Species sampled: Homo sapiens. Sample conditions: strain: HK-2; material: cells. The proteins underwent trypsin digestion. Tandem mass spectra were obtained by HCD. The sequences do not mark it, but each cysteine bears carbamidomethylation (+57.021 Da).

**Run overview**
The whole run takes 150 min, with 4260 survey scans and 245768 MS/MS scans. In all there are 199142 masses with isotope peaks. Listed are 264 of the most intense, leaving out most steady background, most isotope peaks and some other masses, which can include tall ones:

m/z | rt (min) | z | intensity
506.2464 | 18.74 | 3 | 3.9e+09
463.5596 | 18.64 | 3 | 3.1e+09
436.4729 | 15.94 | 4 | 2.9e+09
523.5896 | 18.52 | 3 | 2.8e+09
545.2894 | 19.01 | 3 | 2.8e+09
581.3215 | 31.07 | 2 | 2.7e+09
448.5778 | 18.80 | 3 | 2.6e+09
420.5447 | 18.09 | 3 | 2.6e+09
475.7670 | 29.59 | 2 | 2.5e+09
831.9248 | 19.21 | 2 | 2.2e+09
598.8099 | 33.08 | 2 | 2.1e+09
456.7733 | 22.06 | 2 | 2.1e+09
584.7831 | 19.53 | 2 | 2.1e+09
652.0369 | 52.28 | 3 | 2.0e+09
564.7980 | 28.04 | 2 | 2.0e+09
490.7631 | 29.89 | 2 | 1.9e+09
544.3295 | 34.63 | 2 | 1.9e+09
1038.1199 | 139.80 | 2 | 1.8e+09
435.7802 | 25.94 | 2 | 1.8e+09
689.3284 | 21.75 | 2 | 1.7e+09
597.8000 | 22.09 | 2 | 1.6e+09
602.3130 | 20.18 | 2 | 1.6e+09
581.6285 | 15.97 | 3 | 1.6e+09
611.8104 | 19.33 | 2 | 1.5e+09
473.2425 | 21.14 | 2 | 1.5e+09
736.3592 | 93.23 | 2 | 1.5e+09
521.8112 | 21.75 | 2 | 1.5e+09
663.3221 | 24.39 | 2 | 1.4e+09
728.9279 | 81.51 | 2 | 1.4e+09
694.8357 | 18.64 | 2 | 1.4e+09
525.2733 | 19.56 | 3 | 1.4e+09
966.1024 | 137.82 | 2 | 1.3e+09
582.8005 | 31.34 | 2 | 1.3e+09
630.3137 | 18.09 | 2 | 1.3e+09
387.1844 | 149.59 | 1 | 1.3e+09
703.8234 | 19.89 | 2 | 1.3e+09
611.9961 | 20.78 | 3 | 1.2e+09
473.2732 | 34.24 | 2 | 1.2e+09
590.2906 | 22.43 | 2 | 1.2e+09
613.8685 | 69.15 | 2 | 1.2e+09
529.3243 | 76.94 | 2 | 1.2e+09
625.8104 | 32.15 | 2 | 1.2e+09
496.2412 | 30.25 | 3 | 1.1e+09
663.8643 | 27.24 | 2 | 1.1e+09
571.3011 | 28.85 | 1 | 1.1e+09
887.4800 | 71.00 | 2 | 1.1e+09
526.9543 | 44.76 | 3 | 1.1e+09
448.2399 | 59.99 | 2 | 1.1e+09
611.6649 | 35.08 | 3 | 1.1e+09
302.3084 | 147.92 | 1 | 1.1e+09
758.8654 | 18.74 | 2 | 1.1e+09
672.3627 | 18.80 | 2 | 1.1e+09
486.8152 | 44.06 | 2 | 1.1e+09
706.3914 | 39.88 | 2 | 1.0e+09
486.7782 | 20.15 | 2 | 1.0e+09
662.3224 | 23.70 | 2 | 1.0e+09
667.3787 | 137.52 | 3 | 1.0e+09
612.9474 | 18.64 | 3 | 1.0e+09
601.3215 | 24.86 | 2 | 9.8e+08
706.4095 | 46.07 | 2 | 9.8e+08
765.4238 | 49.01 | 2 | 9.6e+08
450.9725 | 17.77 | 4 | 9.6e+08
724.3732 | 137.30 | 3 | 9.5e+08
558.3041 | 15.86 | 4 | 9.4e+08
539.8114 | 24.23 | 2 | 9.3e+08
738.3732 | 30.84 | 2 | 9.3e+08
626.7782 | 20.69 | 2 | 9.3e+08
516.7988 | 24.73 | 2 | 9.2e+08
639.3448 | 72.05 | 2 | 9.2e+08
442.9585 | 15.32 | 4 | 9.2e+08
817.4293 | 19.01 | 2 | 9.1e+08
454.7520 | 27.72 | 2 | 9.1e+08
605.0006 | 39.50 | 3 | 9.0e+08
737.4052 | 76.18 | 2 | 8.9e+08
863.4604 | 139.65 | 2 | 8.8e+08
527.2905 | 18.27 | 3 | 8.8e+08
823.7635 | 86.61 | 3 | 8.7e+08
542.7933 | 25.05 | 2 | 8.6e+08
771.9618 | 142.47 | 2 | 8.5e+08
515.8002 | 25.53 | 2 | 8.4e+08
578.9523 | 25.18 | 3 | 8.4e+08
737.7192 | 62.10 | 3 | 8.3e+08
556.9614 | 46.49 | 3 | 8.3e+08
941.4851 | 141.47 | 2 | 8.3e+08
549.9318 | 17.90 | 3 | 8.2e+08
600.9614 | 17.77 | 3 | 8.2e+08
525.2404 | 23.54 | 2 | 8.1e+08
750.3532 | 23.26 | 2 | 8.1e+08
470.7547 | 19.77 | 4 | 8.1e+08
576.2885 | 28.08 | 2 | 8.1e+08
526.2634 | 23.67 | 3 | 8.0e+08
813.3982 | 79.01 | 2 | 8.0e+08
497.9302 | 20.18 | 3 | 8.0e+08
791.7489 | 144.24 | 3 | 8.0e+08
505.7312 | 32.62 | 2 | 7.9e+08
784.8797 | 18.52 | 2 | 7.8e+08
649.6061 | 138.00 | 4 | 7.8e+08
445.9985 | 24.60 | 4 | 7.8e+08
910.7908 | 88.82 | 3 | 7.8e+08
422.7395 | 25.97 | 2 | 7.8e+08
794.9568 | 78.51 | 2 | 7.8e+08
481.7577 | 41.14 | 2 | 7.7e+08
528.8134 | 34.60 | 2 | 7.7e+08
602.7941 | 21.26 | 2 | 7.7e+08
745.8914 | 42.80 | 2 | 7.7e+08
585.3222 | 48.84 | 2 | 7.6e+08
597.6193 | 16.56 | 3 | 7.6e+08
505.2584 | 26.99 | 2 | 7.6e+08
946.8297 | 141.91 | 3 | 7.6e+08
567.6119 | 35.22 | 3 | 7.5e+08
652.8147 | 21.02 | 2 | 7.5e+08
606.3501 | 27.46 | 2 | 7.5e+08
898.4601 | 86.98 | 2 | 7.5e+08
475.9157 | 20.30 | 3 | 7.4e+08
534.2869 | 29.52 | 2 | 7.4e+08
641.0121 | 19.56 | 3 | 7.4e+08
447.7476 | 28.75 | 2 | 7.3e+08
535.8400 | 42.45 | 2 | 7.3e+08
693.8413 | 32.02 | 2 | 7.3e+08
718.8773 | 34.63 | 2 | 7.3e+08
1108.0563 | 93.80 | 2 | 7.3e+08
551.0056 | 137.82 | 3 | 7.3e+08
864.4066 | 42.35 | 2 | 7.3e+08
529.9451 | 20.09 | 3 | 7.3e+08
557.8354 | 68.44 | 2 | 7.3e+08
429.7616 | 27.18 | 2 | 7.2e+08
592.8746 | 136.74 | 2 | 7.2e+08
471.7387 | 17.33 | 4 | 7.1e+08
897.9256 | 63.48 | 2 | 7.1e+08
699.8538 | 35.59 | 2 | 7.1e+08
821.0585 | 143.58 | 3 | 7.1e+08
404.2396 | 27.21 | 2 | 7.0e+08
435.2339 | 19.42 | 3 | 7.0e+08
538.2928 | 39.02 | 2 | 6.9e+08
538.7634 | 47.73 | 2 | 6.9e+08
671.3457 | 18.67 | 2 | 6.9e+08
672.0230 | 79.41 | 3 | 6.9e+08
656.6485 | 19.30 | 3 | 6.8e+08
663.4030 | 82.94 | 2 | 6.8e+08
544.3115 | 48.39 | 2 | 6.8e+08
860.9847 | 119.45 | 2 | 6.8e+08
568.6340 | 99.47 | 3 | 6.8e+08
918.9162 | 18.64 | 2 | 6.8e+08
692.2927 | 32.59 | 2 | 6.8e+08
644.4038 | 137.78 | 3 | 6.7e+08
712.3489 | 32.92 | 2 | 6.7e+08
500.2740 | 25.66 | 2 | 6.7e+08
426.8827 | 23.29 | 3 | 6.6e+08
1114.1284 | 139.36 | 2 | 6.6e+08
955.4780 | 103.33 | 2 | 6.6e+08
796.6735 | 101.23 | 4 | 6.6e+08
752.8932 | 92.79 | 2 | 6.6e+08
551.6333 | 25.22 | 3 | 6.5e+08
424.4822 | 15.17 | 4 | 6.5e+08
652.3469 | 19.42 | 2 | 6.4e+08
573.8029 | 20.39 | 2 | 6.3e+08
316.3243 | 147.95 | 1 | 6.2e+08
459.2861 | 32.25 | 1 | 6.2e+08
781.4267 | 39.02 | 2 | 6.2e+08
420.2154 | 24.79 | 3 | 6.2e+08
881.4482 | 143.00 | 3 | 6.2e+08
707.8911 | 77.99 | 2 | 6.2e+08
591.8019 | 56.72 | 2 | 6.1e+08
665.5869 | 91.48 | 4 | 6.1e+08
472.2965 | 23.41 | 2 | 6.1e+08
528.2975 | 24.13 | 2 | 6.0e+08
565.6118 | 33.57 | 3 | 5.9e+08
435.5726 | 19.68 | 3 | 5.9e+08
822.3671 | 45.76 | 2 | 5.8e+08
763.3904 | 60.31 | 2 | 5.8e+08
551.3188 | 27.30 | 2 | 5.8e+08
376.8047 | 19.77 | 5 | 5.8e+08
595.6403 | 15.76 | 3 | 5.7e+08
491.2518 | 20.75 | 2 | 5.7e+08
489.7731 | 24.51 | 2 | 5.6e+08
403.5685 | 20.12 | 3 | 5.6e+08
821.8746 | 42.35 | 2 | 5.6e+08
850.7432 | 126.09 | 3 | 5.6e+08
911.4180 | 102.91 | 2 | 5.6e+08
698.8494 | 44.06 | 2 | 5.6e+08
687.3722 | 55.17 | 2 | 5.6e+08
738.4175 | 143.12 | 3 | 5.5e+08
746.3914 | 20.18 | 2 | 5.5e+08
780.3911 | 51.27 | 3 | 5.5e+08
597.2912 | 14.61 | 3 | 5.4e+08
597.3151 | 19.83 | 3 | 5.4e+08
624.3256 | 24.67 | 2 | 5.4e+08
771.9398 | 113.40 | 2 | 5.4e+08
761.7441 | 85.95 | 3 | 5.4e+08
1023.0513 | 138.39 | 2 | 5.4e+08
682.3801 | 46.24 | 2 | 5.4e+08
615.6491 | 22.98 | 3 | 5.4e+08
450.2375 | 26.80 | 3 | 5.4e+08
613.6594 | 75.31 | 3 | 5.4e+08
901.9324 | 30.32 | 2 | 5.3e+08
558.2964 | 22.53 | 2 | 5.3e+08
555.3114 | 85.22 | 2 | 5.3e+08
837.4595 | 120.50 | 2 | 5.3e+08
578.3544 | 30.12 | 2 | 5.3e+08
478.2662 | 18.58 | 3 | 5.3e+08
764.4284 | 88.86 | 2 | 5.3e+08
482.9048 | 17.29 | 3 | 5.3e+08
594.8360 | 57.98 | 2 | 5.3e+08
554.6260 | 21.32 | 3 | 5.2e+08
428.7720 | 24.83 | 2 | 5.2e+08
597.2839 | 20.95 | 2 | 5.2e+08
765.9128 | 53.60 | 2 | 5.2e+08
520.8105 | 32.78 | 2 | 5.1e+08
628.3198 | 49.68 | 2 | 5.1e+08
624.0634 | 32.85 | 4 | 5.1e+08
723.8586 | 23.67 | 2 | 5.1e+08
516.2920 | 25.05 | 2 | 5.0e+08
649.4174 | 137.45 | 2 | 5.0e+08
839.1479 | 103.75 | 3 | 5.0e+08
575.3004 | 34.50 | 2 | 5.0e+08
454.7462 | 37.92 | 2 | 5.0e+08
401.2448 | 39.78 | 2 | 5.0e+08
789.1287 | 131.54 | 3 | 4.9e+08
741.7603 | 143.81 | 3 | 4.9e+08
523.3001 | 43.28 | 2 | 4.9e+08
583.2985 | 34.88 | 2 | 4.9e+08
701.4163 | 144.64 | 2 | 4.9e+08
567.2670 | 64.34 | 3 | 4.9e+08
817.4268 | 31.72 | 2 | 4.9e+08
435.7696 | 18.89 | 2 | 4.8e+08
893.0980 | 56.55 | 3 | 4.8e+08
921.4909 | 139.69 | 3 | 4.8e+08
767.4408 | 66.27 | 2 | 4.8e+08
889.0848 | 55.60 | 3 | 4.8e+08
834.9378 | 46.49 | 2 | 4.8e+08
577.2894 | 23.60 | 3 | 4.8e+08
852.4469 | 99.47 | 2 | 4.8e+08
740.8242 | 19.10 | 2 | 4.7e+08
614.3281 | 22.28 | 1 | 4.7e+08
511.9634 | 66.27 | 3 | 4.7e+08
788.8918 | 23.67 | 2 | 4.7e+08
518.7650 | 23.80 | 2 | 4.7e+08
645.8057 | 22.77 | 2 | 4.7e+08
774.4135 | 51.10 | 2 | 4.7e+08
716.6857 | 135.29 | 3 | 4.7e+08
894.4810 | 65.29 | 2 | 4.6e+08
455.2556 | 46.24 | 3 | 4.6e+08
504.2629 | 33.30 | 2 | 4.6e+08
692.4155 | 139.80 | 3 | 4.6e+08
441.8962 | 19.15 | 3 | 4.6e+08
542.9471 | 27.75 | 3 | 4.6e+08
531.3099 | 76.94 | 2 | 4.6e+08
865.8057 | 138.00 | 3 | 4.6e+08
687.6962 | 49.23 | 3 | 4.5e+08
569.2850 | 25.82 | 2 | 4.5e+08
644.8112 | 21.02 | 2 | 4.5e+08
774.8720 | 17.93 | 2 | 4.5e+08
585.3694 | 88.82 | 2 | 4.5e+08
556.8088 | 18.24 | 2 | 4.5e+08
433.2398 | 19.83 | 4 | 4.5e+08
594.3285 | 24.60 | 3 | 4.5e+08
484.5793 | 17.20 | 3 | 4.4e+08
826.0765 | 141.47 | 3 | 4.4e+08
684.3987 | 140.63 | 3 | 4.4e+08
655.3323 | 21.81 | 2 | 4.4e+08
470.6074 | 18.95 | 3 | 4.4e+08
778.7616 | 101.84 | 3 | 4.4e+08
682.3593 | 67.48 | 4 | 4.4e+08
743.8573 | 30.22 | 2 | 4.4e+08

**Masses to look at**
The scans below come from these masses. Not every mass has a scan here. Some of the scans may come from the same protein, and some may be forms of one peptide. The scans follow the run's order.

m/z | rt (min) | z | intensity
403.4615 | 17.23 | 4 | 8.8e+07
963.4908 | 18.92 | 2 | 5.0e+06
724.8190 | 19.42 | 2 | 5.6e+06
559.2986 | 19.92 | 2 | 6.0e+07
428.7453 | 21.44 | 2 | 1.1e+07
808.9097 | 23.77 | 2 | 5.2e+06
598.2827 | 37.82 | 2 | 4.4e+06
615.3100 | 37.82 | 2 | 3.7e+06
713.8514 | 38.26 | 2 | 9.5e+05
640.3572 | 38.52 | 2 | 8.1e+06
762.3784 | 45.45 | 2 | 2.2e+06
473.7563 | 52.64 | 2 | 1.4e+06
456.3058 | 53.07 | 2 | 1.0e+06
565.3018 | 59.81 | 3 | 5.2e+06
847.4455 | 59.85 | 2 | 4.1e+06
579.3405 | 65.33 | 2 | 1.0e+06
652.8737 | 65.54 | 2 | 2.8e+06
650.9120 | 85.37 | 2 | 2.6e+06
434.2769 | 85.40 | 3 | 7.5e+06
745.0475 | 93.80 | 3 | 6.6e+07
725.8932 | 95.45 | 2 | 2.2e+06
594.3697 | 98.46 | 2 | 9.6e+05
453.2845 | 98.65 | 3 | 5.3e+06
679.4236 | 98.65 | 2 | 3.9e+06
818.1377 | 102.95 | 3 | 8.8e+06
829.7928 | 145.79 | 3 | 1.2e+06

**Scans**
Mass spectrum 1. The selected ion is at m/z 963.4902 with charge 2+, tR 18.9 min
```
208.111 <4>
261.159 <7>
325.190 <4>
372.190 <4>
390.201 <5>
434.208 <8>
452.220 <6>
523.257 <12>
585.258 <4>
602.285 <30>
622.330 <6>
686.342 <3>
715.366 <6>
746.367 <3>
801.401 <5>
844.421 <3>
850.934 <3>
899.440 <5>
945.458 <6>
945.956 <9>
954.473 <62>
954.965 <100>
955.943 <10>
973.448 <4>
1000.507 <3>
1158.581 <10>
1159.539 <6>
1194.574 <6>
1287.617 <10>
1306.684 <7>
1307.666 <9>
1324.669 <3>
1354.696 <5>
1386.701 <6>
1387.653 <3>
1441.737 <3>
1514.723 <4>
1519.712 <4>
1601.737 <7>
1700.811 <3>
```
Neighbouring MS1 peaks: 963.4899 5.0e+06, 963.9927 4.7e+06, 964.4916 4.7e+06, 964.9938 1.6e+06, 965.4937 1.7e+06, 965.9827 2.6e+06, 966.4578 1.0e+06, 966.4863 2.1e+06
Explained peaks: y2 +NK at 261.159, y3 +E at 390.201, y5 +PD at 602.285, y6 +L at 715.366, y7 +E at 844.421, y8 +E at 973.448, y10 +GK at 1158.581, y11 +E at 1287.617, y12 +V at 1386.701, y14 +GA at 1514.723, y15 +S at 1601.737, y15²⁺ at 801.401, y16 +V at 1700.811, y16²⁺ at 850.934, y17²⁺ +P at 899.440, b3 +QPV at 325.190, b13 at 1324.669, y3-H2O at 372.190, y5-NH3 at 585.258, b2-H2O at 208.111, b5-NH3 at 452.220, b6-NH3 at 523.257, b7-NH3 at 622.330, b12-NH3 at 1194.574, b13-H2O at 1306.684, b13-NH3 at 1307.666, b15-NH3 at 1519.712, precursor-H2O²⁺ at 954.473, precursor-NH3²⁺ at 954.965
Peptide: QPVSGAVEGKEELPDENK
Assignment confidence: 99%

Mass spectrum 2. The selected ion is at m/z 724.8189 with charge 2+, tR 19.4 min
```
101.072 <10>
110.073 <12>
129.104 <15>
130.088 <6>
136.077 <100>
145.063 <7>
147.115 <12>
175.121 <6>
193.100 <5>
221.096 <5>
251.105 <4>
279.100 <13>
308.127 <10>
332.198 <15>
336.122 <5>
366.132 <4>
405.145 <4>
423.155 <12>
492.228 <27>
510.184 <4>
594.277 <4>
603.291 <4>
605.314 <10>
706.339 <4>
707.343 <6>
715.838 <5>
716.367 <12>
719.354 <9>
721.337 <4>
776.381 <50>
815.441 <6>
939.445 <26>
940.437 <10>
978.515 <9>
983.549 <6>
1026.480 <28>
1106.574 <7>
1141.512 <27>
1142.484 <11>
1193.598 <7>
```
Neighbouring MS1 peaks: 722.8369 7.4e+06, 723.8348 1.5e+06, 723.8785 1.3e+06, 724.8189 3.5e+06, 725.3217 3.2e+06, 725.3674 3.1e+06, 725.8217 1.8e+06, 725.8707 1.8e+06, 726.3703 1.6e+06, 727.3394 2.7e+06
Explained peaks: y1 +K at 147.115, y3 +GQ at 332.198, y4 +C at 492.228, y5 +I at 605.314, y6 +N at 719.354, y7 +G at 776.381, y8 +Y at 939.445, y9 +S at 1026.480, y10 +D at 1141.512, b2 +SG at 145.063, b3 +Y at 308.127, b4 +D at 423.155, b5 +S at 510.184, y1-H2O at 129.104, y1-NH3 at 130.088, b4-H2O at 405.145, int GY-CO at 193.100, int GY at 221.096, int SY at 251.105, int YD at 279.100, int GYD at 336.122, int YDS at 366.132, imm(Q) at 101.072, imm(Y) at 136.077
Peptide: SGYDSYGNICGQK
Assignment confidence: 99%

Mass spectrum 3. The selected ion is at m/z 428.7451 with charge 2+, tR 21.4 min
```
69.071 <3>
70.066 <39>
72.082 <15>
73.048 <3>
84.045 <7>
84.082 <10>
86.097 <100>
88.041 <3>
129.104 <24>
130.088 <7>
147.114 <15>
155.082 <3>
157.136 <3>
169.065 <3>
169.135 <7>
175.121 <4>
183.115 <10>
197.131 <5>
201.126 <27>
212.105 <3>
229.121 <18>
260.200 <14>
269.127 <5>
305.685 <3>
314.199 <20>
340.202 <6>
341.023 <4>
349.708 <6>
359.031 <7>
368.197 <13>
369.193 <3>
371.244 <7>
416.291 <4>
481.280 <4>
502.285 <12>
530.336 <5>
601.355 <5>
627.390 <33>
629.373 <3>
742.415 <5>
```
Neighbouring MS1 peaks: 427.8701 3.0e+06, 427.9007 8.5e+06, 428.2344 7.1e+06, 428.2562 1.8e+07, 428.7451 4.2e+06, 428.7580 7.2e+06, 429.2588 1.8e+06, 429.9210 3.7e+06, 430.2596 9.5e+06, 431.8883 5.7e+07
Explained peaks: y1 +R at 175.121, y3 +PV at 371.244, y4 +M at 502.285, y5 +V at 601.355, y6²⁺ +P at 349.708, imm(P) at 70.066, imm(V) at 72.082
Peptide: TGPVMPVR
Assignment confidence: 90%

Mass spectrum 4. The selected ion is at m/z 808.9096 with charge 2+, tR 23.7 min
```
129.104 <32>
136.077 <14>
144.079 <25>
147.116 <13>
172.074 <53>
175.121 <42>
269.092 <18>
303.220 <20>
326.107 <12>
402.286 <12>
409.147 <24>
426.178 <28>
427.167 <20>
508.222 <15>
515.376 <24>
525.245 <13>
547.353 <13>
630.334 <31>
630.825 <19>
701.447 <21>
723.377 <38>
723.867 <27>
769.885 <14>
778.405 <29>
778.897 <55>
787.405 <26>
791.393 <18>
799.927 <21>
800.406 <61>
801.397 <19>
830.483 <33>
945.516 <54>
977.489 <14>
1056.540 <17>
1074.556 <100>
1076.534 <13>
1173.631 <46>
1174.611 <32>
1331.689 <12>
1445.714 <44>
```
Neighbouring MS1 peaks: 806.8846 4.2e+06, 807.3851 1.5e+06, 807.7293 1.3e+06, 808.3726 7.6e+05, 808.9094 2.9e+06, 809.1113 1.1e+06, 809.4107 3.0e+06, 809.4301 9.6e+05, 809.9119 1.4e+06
Explained peaks: y1 +R at 175.121, y2 +K at 303.220, y8 at 977.489, y11²⁺ +PAN at 630.334
Peptide: IEDPANDTVDFPKR
Assignment confidence: 35%
Lower-ranked matches: anything else (prob. 65%)

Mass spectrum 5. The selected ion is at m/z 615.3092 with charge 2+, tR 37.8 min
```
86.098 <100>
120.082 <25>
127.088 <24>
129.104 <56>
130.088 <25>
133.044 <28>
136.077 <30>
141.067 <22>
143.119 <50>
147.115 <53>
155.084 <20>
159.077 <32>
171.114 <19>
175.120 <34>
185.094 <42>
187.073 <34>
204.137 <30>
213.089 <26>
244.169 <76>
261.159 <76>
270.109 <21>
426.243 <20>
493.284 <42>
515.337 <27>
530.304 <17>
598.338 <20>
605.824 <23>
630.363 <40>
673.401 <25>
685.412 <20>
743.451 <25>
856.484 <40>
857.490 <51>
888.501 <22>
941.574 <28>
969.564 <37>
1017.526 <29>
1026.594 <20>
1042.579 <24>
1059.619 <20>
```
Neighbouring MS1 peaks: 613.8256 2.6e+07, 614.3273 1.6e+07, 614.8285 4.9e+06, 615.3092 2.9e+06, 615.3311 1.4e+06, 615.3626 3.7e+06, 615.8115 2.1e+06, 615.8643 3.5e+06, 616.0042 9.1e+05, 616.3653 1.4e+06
Explained peaks: y1 +R at 175.120, y4 +LIN at 515.337, y5 +D at 630.363, y6 +L at 743.451, y7 +N at 857.490, y8 +C at 1017.526, b2 +DP at 213.089, a2 at 185.094, imm(L/I) at 86.098, imm(C(cam)) at 133.044
Peptide: DPCNLDLINR
Assignment confidence: 99%

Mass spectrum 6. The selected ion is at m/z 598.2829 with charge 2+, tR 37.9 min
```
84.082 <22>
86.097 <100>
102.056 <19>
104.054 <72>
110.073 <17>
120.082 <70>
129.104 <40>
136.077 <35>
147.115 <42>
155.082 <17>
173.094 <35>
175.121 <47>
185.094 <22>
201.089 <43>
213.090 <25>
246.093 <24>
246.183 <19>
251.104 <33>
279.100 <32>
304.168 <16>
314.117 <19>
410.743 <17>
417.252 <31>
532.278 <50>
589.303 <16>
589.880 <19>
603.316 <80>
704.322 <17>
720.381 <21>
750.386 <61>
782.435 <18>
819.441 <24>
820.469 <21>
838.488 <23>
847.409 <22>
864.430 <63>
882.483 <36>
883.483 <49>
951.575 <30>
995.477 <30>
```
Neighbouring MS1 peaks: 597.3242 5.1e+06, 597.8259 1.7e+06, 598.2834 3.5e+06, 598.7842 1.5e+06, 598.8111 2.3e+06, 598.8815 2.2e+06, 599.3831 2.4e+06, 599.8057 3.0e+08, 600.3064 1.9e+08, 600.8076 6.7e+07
Explained peaks: y1 +R at 175.121, y2 +E at 304.168, y3 +I at 417.252, y4 +D at 532.278, y5 +A at 603.316, y6 +F at 750.386, y7 +N at 864.430, y8 +M at 995.477, b2 +EA at 201.089, y7-NH3 at 847.409, b3-H2O at 314.117, a1 at 102.056, a2 at 173.094, int MN at 246.093, imm(L/I) at 86.097, imm(M) at 104.054, imm(F) at 120.082
Peptide: EAMNFADIER
Assignment confidence: 99%

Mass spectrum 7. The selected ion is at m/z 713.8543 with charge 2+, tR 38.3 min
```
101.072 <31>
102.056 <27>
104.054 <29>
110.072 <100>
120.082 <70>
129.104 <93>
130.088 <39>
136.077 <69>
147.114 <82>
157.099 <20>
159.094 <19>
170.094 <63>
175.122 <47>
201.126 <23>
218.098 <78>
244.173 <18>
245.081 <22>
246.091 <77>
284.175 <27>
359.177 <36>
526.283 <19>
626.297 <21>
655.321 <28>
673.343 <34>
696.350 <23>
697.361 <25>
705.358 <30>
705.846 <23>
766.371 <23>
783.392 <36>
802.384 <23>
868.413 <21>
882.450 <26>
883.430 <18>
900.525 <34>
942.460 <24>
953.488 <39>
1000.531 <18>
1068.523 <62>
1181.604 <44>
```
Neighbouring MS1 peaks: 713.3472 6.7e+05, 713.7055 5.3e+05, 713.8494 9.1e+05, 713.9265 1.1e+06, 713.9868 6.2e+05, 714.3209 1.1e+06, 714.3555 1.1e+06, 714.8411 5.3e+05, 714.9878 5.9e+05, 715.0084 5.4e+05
Explained peaks: y1 +K at 147.114, y2 +H at 284.175, y4 +NQ at 526.283, y5 +E at 655.321, y6 +Q at 783.392, y7 +V at 882.450, y8 +A at 953.488, y9 +D at 1068.523, y10 +L at 1181.604, b2 +NM at 246.091, b3 +L at 359.177, y1-H2O at 129.104, y1-NH3 at 130.088, b6-H2O at 626.297, a2 at 218.098, imm(Q) at 101.072, imm(E) at 102.056, imm(M) at 104.054, imm(H) at 110.072
Peptide: NMLDAVQENQHK
Assignment confidence: 99%

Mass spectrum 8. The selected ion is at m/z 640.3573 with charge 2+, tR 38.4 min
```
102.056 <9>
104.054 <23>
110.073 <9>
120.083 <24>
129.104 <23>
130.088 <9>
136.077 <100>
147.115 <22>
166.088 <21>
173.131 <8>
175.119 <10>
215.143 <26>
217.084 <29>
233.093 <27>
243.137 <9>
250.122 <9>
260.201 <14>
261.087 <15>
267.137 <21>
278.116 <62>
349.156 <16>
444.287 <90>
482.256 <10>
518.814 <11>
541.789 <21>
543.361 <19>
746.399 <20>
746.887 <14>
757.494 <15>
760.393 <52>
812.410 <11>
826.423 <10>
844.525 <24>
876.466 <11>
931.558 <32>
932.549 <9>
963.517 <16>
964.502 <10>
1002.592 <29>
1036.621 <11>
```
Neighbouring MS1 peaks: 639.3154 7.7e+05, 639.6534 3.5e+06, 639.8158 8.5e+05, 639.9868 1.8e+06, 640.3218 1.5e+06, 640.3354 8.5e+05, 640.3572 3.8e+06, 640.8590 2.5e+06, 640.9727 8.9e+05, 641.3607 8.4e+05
Explained peaks: y1 +K at 147.115, y2 +L at 260.201, y4 +PS at 444.287, y5 +V at 543.361, y7 +TI at 757.494, y8 +S at 844.525, y9 +S at 931.558, y10 +A at 1002.592, b2 +YN at 278.116, b3 +A at 349.156, y1-H2O at 129.104, y1-NH3 at 130.088, a2 at 250.122, int TI at 215.143, imm(Y) at 136.077
Peptide: YNASSTIVPSLK
Assignment confidence: 99%

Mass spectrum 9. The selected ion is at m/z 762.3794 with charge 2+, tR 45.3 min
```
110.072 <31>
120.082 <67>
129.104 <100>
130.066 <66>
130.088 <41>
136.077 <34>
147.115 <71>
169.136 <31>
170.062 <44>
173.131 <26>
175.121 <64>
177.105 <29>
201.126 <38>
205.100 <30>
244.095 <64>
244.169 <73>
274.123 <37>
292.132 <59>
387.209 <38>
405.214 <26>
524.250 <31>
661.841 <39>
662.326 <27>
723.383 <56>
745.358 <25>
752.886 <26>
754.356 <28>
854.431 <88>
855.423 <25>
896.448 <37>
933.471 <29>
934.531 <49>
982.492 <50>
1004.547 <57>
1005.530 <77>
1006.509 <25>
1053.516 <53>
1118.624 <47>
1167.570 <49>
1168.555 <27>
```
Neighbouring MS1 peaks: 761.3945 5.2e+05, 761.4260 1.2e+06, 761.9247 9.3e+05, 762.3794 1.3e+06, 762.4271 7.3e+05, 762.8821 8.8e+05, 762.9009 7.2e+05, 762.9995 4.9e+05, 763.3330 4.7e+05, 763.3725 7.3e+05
Explained peaks: y1 +R at 175.121, y6 at 723.383, y7 +M at 854.431, y8 +Q at 982.492, y9 +A at 1053.516, y10 +N at 1167.570, b2 +EN at 244.095, b5-H2O at 524.250, imm(F) at 120.082
Peptide: ENLNAQMSSVFQR
Assignment confidence: 99%

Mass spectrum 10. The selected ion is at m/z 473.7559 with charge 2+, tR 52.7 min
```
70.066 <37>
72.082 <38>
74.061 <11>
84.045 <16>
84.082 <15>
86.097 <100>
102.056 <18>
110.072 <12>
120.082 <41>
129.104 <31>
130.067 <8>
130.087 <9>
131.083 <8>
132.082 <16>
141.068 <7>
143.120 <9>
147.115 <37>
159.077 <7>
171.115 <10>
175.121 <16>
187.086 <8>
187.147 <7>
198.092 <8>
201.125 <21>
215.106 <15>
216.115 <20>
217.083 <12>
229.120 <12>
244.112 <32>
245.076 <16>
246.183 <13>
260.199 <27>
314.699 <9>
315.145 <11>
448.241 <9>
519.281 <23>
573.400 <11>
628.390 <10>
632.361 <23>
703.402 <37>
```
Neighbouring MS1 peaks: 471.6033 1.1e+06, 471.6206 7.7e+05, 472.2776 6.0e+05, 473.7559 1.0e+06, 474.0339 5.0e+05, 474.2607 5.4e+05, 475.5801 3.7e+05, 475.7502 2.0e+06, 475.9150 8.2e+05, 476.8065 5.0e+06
Explained peaks: y1 +R at 175.121, y3 +LC at 448.241, y4 +A at 519.281, y5 +L at 632.361, y6 +A at 703.402, b2 +GW at 244.112, b3 +A at 315.145, a2 at 216.115, imm(L/I) at 86.097
Peptide: GWALALCR
Assignment confidence: 99%

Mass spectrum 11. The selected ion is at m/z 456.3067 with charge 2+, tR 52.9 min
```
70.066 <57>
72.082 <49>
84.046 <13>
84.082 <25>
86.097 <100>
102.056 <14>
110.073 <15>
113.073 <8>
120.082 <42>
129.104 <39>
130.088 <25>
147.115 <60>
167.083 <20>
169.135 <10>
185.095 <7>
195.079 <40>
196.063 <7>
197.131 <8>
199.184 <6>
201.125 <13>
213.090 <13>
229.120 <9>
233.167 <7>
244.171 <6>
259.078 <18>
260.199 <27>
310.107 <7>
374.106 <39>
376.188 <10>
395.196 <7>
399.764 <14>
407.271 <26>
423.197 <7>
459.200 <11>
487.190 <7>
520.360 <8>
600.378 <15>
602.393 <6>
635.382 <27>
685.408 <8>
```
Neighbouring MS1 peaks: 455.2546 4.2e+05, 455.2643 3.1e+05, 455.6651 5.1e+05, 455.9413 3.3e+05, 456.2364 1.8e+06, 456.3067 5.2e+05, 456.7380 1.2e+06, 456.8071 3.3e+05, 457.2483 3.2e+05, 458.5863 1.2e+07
Explained peaks: y1 +K at 147.115, y5 at 602.393, y7²⁺ +PV at 399.764, y1-H2O at 129.104, y1-NH3 at 130.088, imm(P) at 70.066, imm(V) at 72.082, imm(Q-NH3) at 84.046, imm(K-NH3) at 84.082, imm(L/I) at 86.097
Peptide: LPVLQLTK
Assignment confidence: 30%
Lower-ranked matches: anything else (prob. 70%)

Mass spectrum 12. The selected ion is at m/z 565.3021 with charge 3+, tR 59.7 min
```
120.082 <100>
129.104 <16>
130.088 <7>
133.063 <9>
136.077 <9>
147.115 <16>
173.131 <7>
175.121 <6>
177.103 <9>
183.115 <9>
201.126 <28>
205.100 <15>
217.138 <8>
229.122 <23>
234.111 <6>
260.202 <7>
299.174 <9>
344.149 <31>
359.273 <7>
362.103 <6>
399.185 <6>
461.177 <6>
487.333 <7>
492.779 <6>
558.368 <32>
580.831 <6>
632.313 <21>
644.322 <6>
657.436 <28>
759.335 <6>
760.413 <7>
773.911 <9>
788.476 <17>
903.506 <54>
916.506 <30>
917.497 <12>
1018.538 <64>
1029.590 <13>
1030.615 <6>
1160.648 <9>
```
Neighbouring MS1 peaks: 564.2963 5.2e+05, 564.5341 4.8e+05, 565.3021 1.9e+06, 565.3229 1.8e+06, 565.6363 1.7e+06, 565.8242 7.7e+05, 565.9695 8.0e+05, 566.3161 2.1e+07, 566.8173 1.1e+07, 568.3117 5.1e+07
Explained peaks: y1 +K at 147.115, y5 at 632.313, y6 +K at 760.413, y8 +GV at 916.506, y9 +I at 1029.590, y14²⁺ at 773.911, b2 +FG at 205.100, y1-H2O at 129.104, y1-NH3 at 130.088, a2 at 177.103, imm(F) at 120.082
Peptide: FGESIMIGVKPCIDK
Assignment confidence: 99%

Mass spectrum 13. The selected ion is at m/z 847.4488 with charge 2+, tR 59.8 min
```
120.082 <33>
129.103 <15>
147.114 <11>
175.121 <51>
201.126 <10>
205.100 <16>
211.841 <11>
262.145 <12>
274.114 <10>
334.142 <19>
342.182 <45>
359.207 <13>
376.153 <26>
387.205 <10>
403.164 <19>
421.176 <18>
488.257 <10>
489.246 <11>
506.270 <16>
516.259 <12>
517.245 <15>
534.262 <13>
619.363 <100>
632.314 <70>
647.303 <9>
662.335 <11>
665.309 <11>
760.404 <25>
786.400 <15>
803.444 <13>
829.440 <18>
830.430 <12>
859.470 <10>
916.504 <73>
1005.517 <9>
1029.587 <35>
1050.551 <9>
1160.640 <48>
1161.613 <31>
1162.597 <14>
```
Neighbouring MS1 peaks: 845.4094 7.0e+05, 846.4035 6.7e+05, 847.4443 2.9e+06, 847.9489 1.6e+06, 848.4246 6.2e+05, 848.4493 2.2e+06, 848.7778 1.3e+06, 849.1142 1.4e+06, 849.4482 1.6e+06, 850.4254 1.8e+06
Same neutral mass as scan 12, in a different charge state and at about the same time. The peaks in common include that scan's b2, y1, y5, y6, y8 and y9.
Explained peaks: y1 +K at 147.114, y2 +D at 262.145, y5 +PCI at 632.314, y6 +K at 760.404, y7 +V at 859.470, y8 +G at 916.504, y9 +I at 1029.587, y10 +M at 1160.640, b2 +FG at 205.100, b3 +E at 334.142, b4 +S at 421.176, b5 +I at 534.262, b6 +M at 665.309, y1-H2O at 129.103, y4-H2O at 517.245, b4-H2O at 403.164, a5 at 506.270, int SI at 201.126, imm(F) at 120.082
Peptide: FGESIMIGVKPCIDK
Assignment confidence: 99%

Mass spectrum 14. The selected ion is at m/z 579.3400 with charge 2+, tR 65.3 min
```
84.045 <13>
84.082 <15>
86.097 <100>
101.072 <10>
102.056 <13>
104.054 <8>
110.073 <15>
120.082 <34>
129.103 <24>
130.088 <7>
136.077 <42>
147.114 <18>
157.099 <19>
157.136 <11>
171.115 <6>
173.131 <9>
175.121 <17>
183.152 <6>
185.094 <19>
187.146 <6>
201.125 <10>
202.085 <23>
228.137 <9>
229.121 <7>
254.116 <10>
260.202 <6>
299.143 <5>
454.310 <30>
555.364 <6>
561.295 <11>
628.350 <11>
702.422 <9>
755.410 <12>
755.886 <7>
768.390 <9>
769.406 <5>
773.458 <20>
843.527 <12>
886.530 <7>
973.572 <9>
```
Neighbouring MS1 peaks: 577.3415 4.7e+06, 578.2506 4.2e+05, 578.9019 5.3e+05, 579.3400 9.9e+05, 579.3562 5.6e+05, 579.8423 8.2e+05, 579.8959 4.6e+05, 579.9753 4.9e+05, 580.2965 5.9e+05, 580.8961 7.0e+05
Explained peaks: y1 +K at 147.114, y2 +I at 260.202, y4 +PP at 454.310, y5 +T at 555.364, y6 +F at 702.422, y7 +A at 773.458, y8 +L at 886.530, y9 +S at 973.572, b2 +SP at 185.094, y1-H2O at 129.103, y1-NH3 at 130.088, b3-H2O at 254.116, a2 at 157.099, int SL-CO at 173.131, int SL at 201.125, imm(K-NH3) at 84.082, imm(L/I) at 86.097, imm(F) at 120.082
Peptide: SPSLAFTPPIK
Assignment confidence: 99%

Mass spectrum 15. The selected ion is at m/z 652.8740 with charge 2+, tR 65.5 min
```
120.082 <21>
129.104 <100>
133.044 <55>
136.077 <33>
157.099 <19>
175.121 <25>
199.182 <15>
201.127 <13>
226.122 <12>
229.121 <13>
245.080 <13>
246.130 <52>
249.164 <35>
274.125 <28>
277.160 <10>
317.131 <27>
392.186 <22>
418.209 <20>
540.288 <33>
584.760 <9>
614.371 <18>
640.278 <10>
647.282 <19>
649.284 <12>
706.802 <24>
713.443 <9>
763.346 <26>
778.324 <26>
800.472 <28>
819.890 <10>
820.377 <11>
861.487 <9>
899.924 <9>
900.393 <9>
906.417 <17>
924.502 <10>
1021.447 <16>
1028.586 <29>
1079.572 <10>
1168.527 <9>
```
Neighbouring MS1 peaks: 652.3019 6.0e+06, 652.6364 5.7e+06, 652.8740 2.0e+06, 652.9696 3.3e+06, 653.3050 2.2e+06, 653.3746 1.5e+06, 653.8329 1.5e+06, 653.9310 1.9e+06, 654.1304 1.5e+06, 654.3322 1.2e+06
Explained peaks: y1 +R at 175.121, y6 at 614.371, y7 +V at 713.443, y8 +S at 800.472, y10 +DI at 1028.586, b2 +YI at 277.160, b3 +D at 392.186, b8 at 861.487, a2 at 249.164, imm(Y) at 136.077
Peptide: YIDISVAVATPR
Assignment confidence: 99%

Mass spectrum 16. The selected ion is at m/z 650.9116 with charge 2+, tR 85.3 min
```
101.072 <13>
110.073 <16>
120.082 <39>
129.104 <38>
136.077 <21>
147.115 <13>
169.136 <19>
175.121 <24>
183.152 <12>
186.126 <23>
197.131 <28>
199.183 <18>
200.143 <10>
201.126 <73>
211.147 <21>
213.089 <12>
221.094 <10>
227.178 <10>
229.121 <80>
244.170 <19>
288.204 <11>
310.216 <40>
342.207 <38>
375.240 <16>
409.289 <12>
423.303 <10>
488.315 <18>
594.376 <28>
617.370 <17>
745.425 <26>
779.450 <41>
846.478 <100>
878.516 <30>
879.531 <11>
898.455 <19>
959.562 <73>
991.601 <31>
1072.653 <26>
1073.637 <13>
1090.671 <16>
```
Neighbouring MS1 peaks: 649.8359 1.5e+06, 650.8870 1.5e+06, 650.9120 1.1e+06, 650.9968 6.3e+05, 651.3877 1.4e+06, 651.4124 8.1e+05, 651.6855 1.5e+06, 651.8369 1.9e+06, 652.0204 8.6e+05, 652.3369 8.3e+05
Explained peaks: y1 +K at 147.115, y2 +P at 244.170, y7 at 779.450, y8 +V at 878.516, y9 +L at 991.601, y10 +V at 1090.671, y11²⁺ +P at 594.376, b2 +IP at 211.147, b3 +V at 310.216, b4 +L at 423.303, y1-H2O at 129.104, y10-H2O at 1072.653, y10-NH3 at 1073.637, a2 at 183.152, int LLD at 342.207, int PVLV at 409.289, imm(H) at 110.073
Peptide: IPVLVGLLDHPK
Assignment confidence: 99%

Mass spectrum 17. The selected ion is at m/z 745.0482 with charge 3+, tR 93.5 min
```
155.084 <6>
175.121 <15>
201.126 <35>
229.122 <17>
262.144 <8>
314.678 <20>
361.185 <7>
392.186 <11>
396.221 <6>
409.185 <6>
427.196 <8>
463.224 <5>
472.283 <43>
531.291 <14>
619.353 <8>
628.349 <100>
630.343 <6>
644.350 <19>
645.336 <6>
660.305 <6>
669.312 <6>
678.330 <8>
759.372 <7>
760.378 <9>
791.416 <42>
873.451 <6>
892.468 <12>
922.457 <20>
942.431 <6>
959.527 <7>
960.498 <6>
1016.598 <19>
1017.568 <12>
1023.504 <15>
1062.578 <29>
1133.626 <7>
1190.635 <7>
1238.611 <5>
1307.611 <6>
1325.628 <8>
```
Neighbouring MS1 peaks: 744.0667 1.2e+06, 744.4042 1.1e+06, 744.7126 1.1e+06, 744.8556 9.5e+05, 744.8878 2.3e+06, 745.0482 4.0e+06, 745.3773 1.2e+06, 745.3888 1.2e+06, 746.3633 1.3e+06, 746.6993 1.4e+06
Explained peaks: y1 +R at 175.121, y6 at 791.416, y14²⁺ at 873.451, b2 +EV at 229.122, a2 at 201.126
Peptide: EVCVQDVKLENQWETSIR
Assignment confidence: 35%
Lower-ranked matches: anything else (prob. 65%)

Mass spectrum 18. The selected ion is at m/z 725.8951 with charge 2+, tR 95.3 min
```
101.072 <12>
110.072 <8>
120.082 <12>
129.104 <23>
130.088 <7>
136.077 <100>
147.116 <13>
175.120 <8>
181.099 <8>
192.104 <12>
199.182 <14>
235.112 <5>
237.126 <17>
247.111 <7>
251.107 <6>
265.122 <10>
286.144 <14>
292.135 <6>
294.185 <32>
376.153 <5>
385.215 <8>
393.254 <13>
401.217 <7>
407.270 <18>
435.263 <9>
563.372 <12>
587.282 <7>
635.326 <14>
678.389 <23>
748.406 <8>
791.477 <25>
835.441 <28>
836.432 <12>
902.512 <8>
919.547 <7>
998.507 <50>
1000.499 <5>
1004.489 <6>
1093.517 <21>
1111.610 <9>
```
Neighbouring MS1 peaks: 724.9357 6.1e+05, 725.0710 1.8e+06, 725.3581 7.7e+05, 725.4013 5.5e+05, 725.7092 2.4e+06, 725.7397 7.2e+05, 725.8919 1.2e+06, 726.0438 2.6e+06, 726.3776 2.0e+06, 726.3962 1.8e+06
Explained peaks: y1 +R at 175.120, y3 +PE at 401.217, y5 +SF at 635.326, y6 +L at 748.406, y7 +S at 835.441, y8 +Y at 998.507, b4-H2O at 435.263, imm(F) at 120.082, imm(Y) at 136.077
Peptide: EPLIYSLSFPER
Assignment confidence: 99%

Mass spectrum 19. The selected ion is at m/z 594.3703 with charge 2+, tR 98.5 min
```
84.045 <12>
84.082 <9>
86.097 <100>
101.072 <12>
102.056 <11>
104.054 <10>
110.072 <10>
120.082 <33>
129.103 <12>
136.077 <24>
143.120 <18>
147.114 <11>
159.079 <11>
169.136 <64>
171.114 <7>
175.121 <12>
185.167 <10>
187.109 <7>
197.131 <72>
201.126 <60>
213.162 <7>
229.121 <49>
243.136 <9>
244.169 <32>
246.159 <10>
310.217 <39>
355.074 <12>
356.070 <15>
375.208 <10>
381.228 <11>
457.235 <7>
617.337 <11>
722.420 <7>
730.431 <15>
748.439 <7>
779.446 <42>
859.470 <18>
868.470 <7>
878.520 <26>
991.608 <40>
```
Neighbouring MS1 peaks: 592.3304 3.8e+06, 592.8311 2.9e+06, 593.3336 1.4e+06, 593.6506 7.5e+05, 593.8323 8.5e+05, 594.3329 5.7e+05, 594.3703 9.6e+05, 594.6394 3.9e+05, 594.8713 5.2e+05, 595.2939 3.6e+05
Relative to scan 16, the neutral mass is about 113.08 Da lighter. Recurring here: that scan's y1, y2, y7, y8 and y9. Moved by the same mass: scan 16's b3 to 197.131 (b2 here), b4 to 310.217 (b3 here).
Explained peaks: y1 +K at 147.114, y2 +P at 244.169, y3 +H at 381.228, y6 +LLD at 722.420, y7 +G at 779.446, y8 +V at 878.520, y9 +L at 991.608, b2 +PV at 197.131, b3 +L at 310.217, y1-H2O at 129.103, a2 at 169.136, int GL-CO at 143.120, int GL at 171.114, int VL-CO at 185.167, int LD-CO at 201.126, int VL at 213.162, int LD at 229.121, imm(K-NH3) at 84.082, imm(L/I) at 86.097, imm(H) at 110.072
Peptide: PVLVGLLDHPK
Assignment confidence: 99%

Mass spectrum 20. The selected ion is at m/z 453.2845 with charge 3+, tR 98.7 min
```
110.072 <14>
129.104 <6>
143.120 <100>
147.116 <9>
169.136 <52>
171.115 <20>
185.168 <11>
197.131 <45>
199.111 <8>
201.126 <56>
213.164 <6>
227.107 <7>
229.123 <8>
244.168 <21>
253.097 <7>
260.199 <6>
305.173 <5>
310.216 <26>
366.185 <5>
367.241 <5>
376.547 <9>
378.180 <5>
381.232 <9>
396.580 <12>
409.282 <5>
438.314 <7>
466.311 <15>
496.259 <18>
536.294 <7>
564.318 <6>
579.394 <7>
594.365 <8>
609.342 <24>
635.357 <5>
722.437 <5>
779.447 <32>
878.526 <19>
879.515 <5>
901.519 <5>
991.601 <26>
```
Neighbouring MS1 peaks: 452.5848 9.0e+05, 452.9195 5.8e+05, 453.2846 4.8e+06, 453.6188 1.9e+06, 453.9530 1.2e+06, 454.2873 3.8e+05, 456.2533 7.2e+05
Compared with scan 16, this peptide measures about 57.02 Da heavier. The peaks in common include that scan's y1, y2, y7, y8, y9 and y11²⁺. Moved by the same mass: scan 16's b3 to 367.241 (b4 here).
Explained peaks: y1 +K at 147.116, y2 +P at 244.168, y3 +H at 381.232, y4 +D at 496.259, y5 +L at 609.342, y5²⁺ at 305.173, y6 +L at 722.437, y7 +G at 779.447, y8 +V at 878.526, y9 +L at 991.601, y11²⁺ +PV at 594.365, y11³⁺ at 396.580, b2 +GI at 171.115, b4 +PV at 367.241, b6 +LV at 579.394, y1-H2O at 129.104, a2 at 143.120, int PV-CO at 169.136, int VL-CO at 185.168, int PV at 197.131, int LD-CO at 201.126, int VL at 213.164, int LD at 229.123, int DH at 253.097, int IPV at 310.216, int PVLV at 409.282, int PVLVG at 466.311, imm(H) at 110.072
Peptide: GIPVLVGLLDHPK
Assignment confidence: 99%

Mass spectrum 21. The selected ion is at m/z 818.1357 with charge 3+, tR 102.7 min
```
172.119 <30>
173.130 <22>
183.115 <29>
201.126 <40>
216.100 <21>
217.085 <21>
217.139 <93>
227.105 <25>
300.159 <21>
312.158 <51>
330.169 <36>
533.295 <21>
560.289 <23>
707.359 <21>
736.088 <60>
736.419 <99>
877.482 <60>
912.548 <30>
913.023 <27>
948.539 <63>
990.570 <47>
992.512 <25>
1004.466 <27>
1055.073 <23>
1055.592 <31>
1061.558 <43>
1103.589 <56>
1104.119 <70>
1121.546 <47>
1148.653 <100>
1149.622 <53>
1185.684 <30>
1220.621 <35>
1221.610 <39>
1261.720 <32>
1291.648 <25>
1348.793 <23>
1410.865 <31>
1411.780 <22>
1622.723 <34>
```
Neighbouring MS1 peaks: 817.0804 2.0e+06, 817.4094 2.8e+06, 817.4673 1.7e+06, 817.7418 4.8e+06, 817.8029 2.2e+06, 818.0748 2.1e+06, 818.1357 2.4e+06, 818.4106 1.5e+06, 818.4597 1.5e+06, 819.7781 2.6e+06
Explained peaks: y11²⁺ at 533.295, b21²⁺ at 1055.592, b22²⁺ +P at 1104.119
Peptide: KPLQPEVGEAPLKASLPEPGAPAR
Assignment confidence: 50%
Lower-ranked matches: anything else (prob. 50%)

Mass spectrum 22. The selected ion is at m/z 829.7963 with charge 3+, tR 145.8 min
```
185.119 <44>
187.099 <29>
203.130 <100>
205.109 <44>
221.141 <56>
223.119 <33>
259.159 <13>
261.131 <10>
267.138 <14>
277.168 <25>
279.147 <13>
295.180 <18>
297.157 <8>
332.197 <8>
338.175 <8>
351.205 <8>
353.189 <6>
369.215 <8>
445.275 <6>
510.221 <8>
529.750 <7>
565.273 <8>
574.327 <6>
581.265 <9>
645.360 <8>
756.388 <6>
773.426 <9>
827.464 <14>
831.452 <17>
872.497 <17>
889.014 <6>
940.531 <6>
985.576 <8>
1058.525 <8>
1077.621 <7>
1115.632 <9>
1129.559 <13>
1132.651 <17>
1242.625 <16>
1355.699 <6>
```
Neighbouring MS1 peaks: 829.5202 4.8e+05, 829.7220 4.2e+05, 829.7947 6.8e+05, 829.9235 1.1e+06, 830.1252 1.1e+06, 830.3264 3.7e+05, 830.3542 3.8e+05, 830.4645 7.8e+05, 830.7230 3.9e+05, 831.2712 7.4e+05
Explained peaks: y3 +GQK at 332.197, y4 +I at 445.275, y5 +E at 574.327, y6 +A at 645.360, y7 +Q at 773.426, y8 +V at 872.497, y9 +I at 985.576, y10 +F at 1132.651, b9²⁺ at 529.750, b10 +A at 1129.559, b10²⁺ at 565.273, b11 +L at 1242.625, b12 +I at 1355.699, y5-NH3²⁺ at 279.147, y7-NH3 at 756.388, y10-NH3 at 1115.632
Peptide: LRECDGLVDALIFIVQAEIGQK
Assignment confidence: 99%

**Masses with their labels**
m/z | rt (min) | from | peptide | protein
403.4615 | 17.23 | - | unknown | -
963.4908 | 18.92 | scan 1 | QPVSGAVEGKEELPDENK | CAVIN2
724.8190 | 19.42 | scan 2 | SGYDSYGNICGQK | SLC44A1
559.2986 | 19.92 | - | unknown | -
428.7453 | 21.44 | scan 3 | TGPVMPVR | RPL13
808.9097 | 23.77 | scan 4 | IEDPANDTVDFPKR (only a guess) | CTNND1, if the peptide is right
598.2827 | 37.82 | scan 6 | EAMNFADIER | DLST
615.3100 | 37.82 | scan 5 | DPCNLDLINR | SLC44A1
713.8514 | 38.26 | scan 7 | NMLDAVQENQHK | CAVIN2
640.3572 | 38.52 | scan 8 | YNASSTIVPSLK | AAAS
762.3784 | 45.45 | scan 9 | ENLNAQMSSVFQR | XPO4
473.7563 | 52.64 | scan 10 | GWALALCR | AAAS
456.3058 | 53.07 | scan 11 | LPVLQLTK (only a guess) | AAAS, if the peptide is right
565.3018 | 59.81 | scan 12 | FGESIMIGVKPCIDK | NUP35
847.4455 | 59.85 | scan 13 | FGESIMIGVKPCIDK | NUP35
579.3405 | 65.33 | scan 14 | SPSLAFTPPIK | NUP35
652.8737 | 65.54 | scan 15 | YIDISVAVATPR | DLST
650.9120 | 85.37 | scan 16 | IPVLVGLLDHPK | CTNND1
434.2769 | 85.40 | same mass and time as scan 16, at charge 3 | IPVLVGLLDHPK | CTNND1
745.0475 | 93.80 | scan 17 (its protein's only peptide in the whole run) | EVCVQDVKLENQWETSIR (only a guess) | ZNF311, if the peptide is right (rests on one peptide)
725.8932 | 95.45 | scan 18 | EPLIYSLSFPER | AAAS
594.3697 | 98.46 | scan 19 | PVLVGLLDHPK | CTNND1
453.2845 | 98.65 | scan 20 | GIPVLVGLLDHPK | CTNND1
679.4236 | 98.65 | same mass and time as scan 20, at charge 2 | GIPVLVGLLDHPK | CTNND1
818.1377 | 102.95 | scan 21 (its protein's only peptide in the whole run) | KPLQPEVGEAPLKASLPEPGAPAR (uncertain) | PRAM1, if the peptide is right (rests on one peptide)
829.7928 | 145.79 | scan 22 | LRECDGLVDALIFIVQAEIGQK | CTNND1

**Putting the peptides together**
- Scans 1 and 7: 2 peptides of Caveolae-associated protein 2 (CAVIN2, O95810). These scans cover residues 67-78 and 174-191 of its 425 residues.
- Scans 2 and 5: 2 peptides of Choline transporter-like protein 1 (SLC44A1, Q8WWI5). These scans cover residues 60-72 and 96-105 of its 657 residues.
- Scans 6 and 15: 2 peptides of Dihydrolipoyllysine-residue succinyltransferase component of 2-oxoglutarate dehydrogenase complex, mitochondrial (DLST, P36957). These scans cover residues 314-325 and 336-345 of its 453 residues.
- Scans 8, 10 and 18: 3 peptides of Aladin (AAAS, Q9NRG9). These scans cover residues 112-119, 178-189 and 350-361 of its 546 residues. Scan 11 may belong here too.
- Scans 12, 13 and 14: 2 peptides of Nucleoporin NUP35 (NUP35, Q8NFH5). These scans cover residues 232-246 and 259-269 of its 326 residues.
- Scans 16, 19, 20 and 22: 4 peptides of Catenin delta-1 (CTNND1, O60716). These scans cover residues 409-421 and 548-569 of its 968 residues. Scan 4 may belong here too.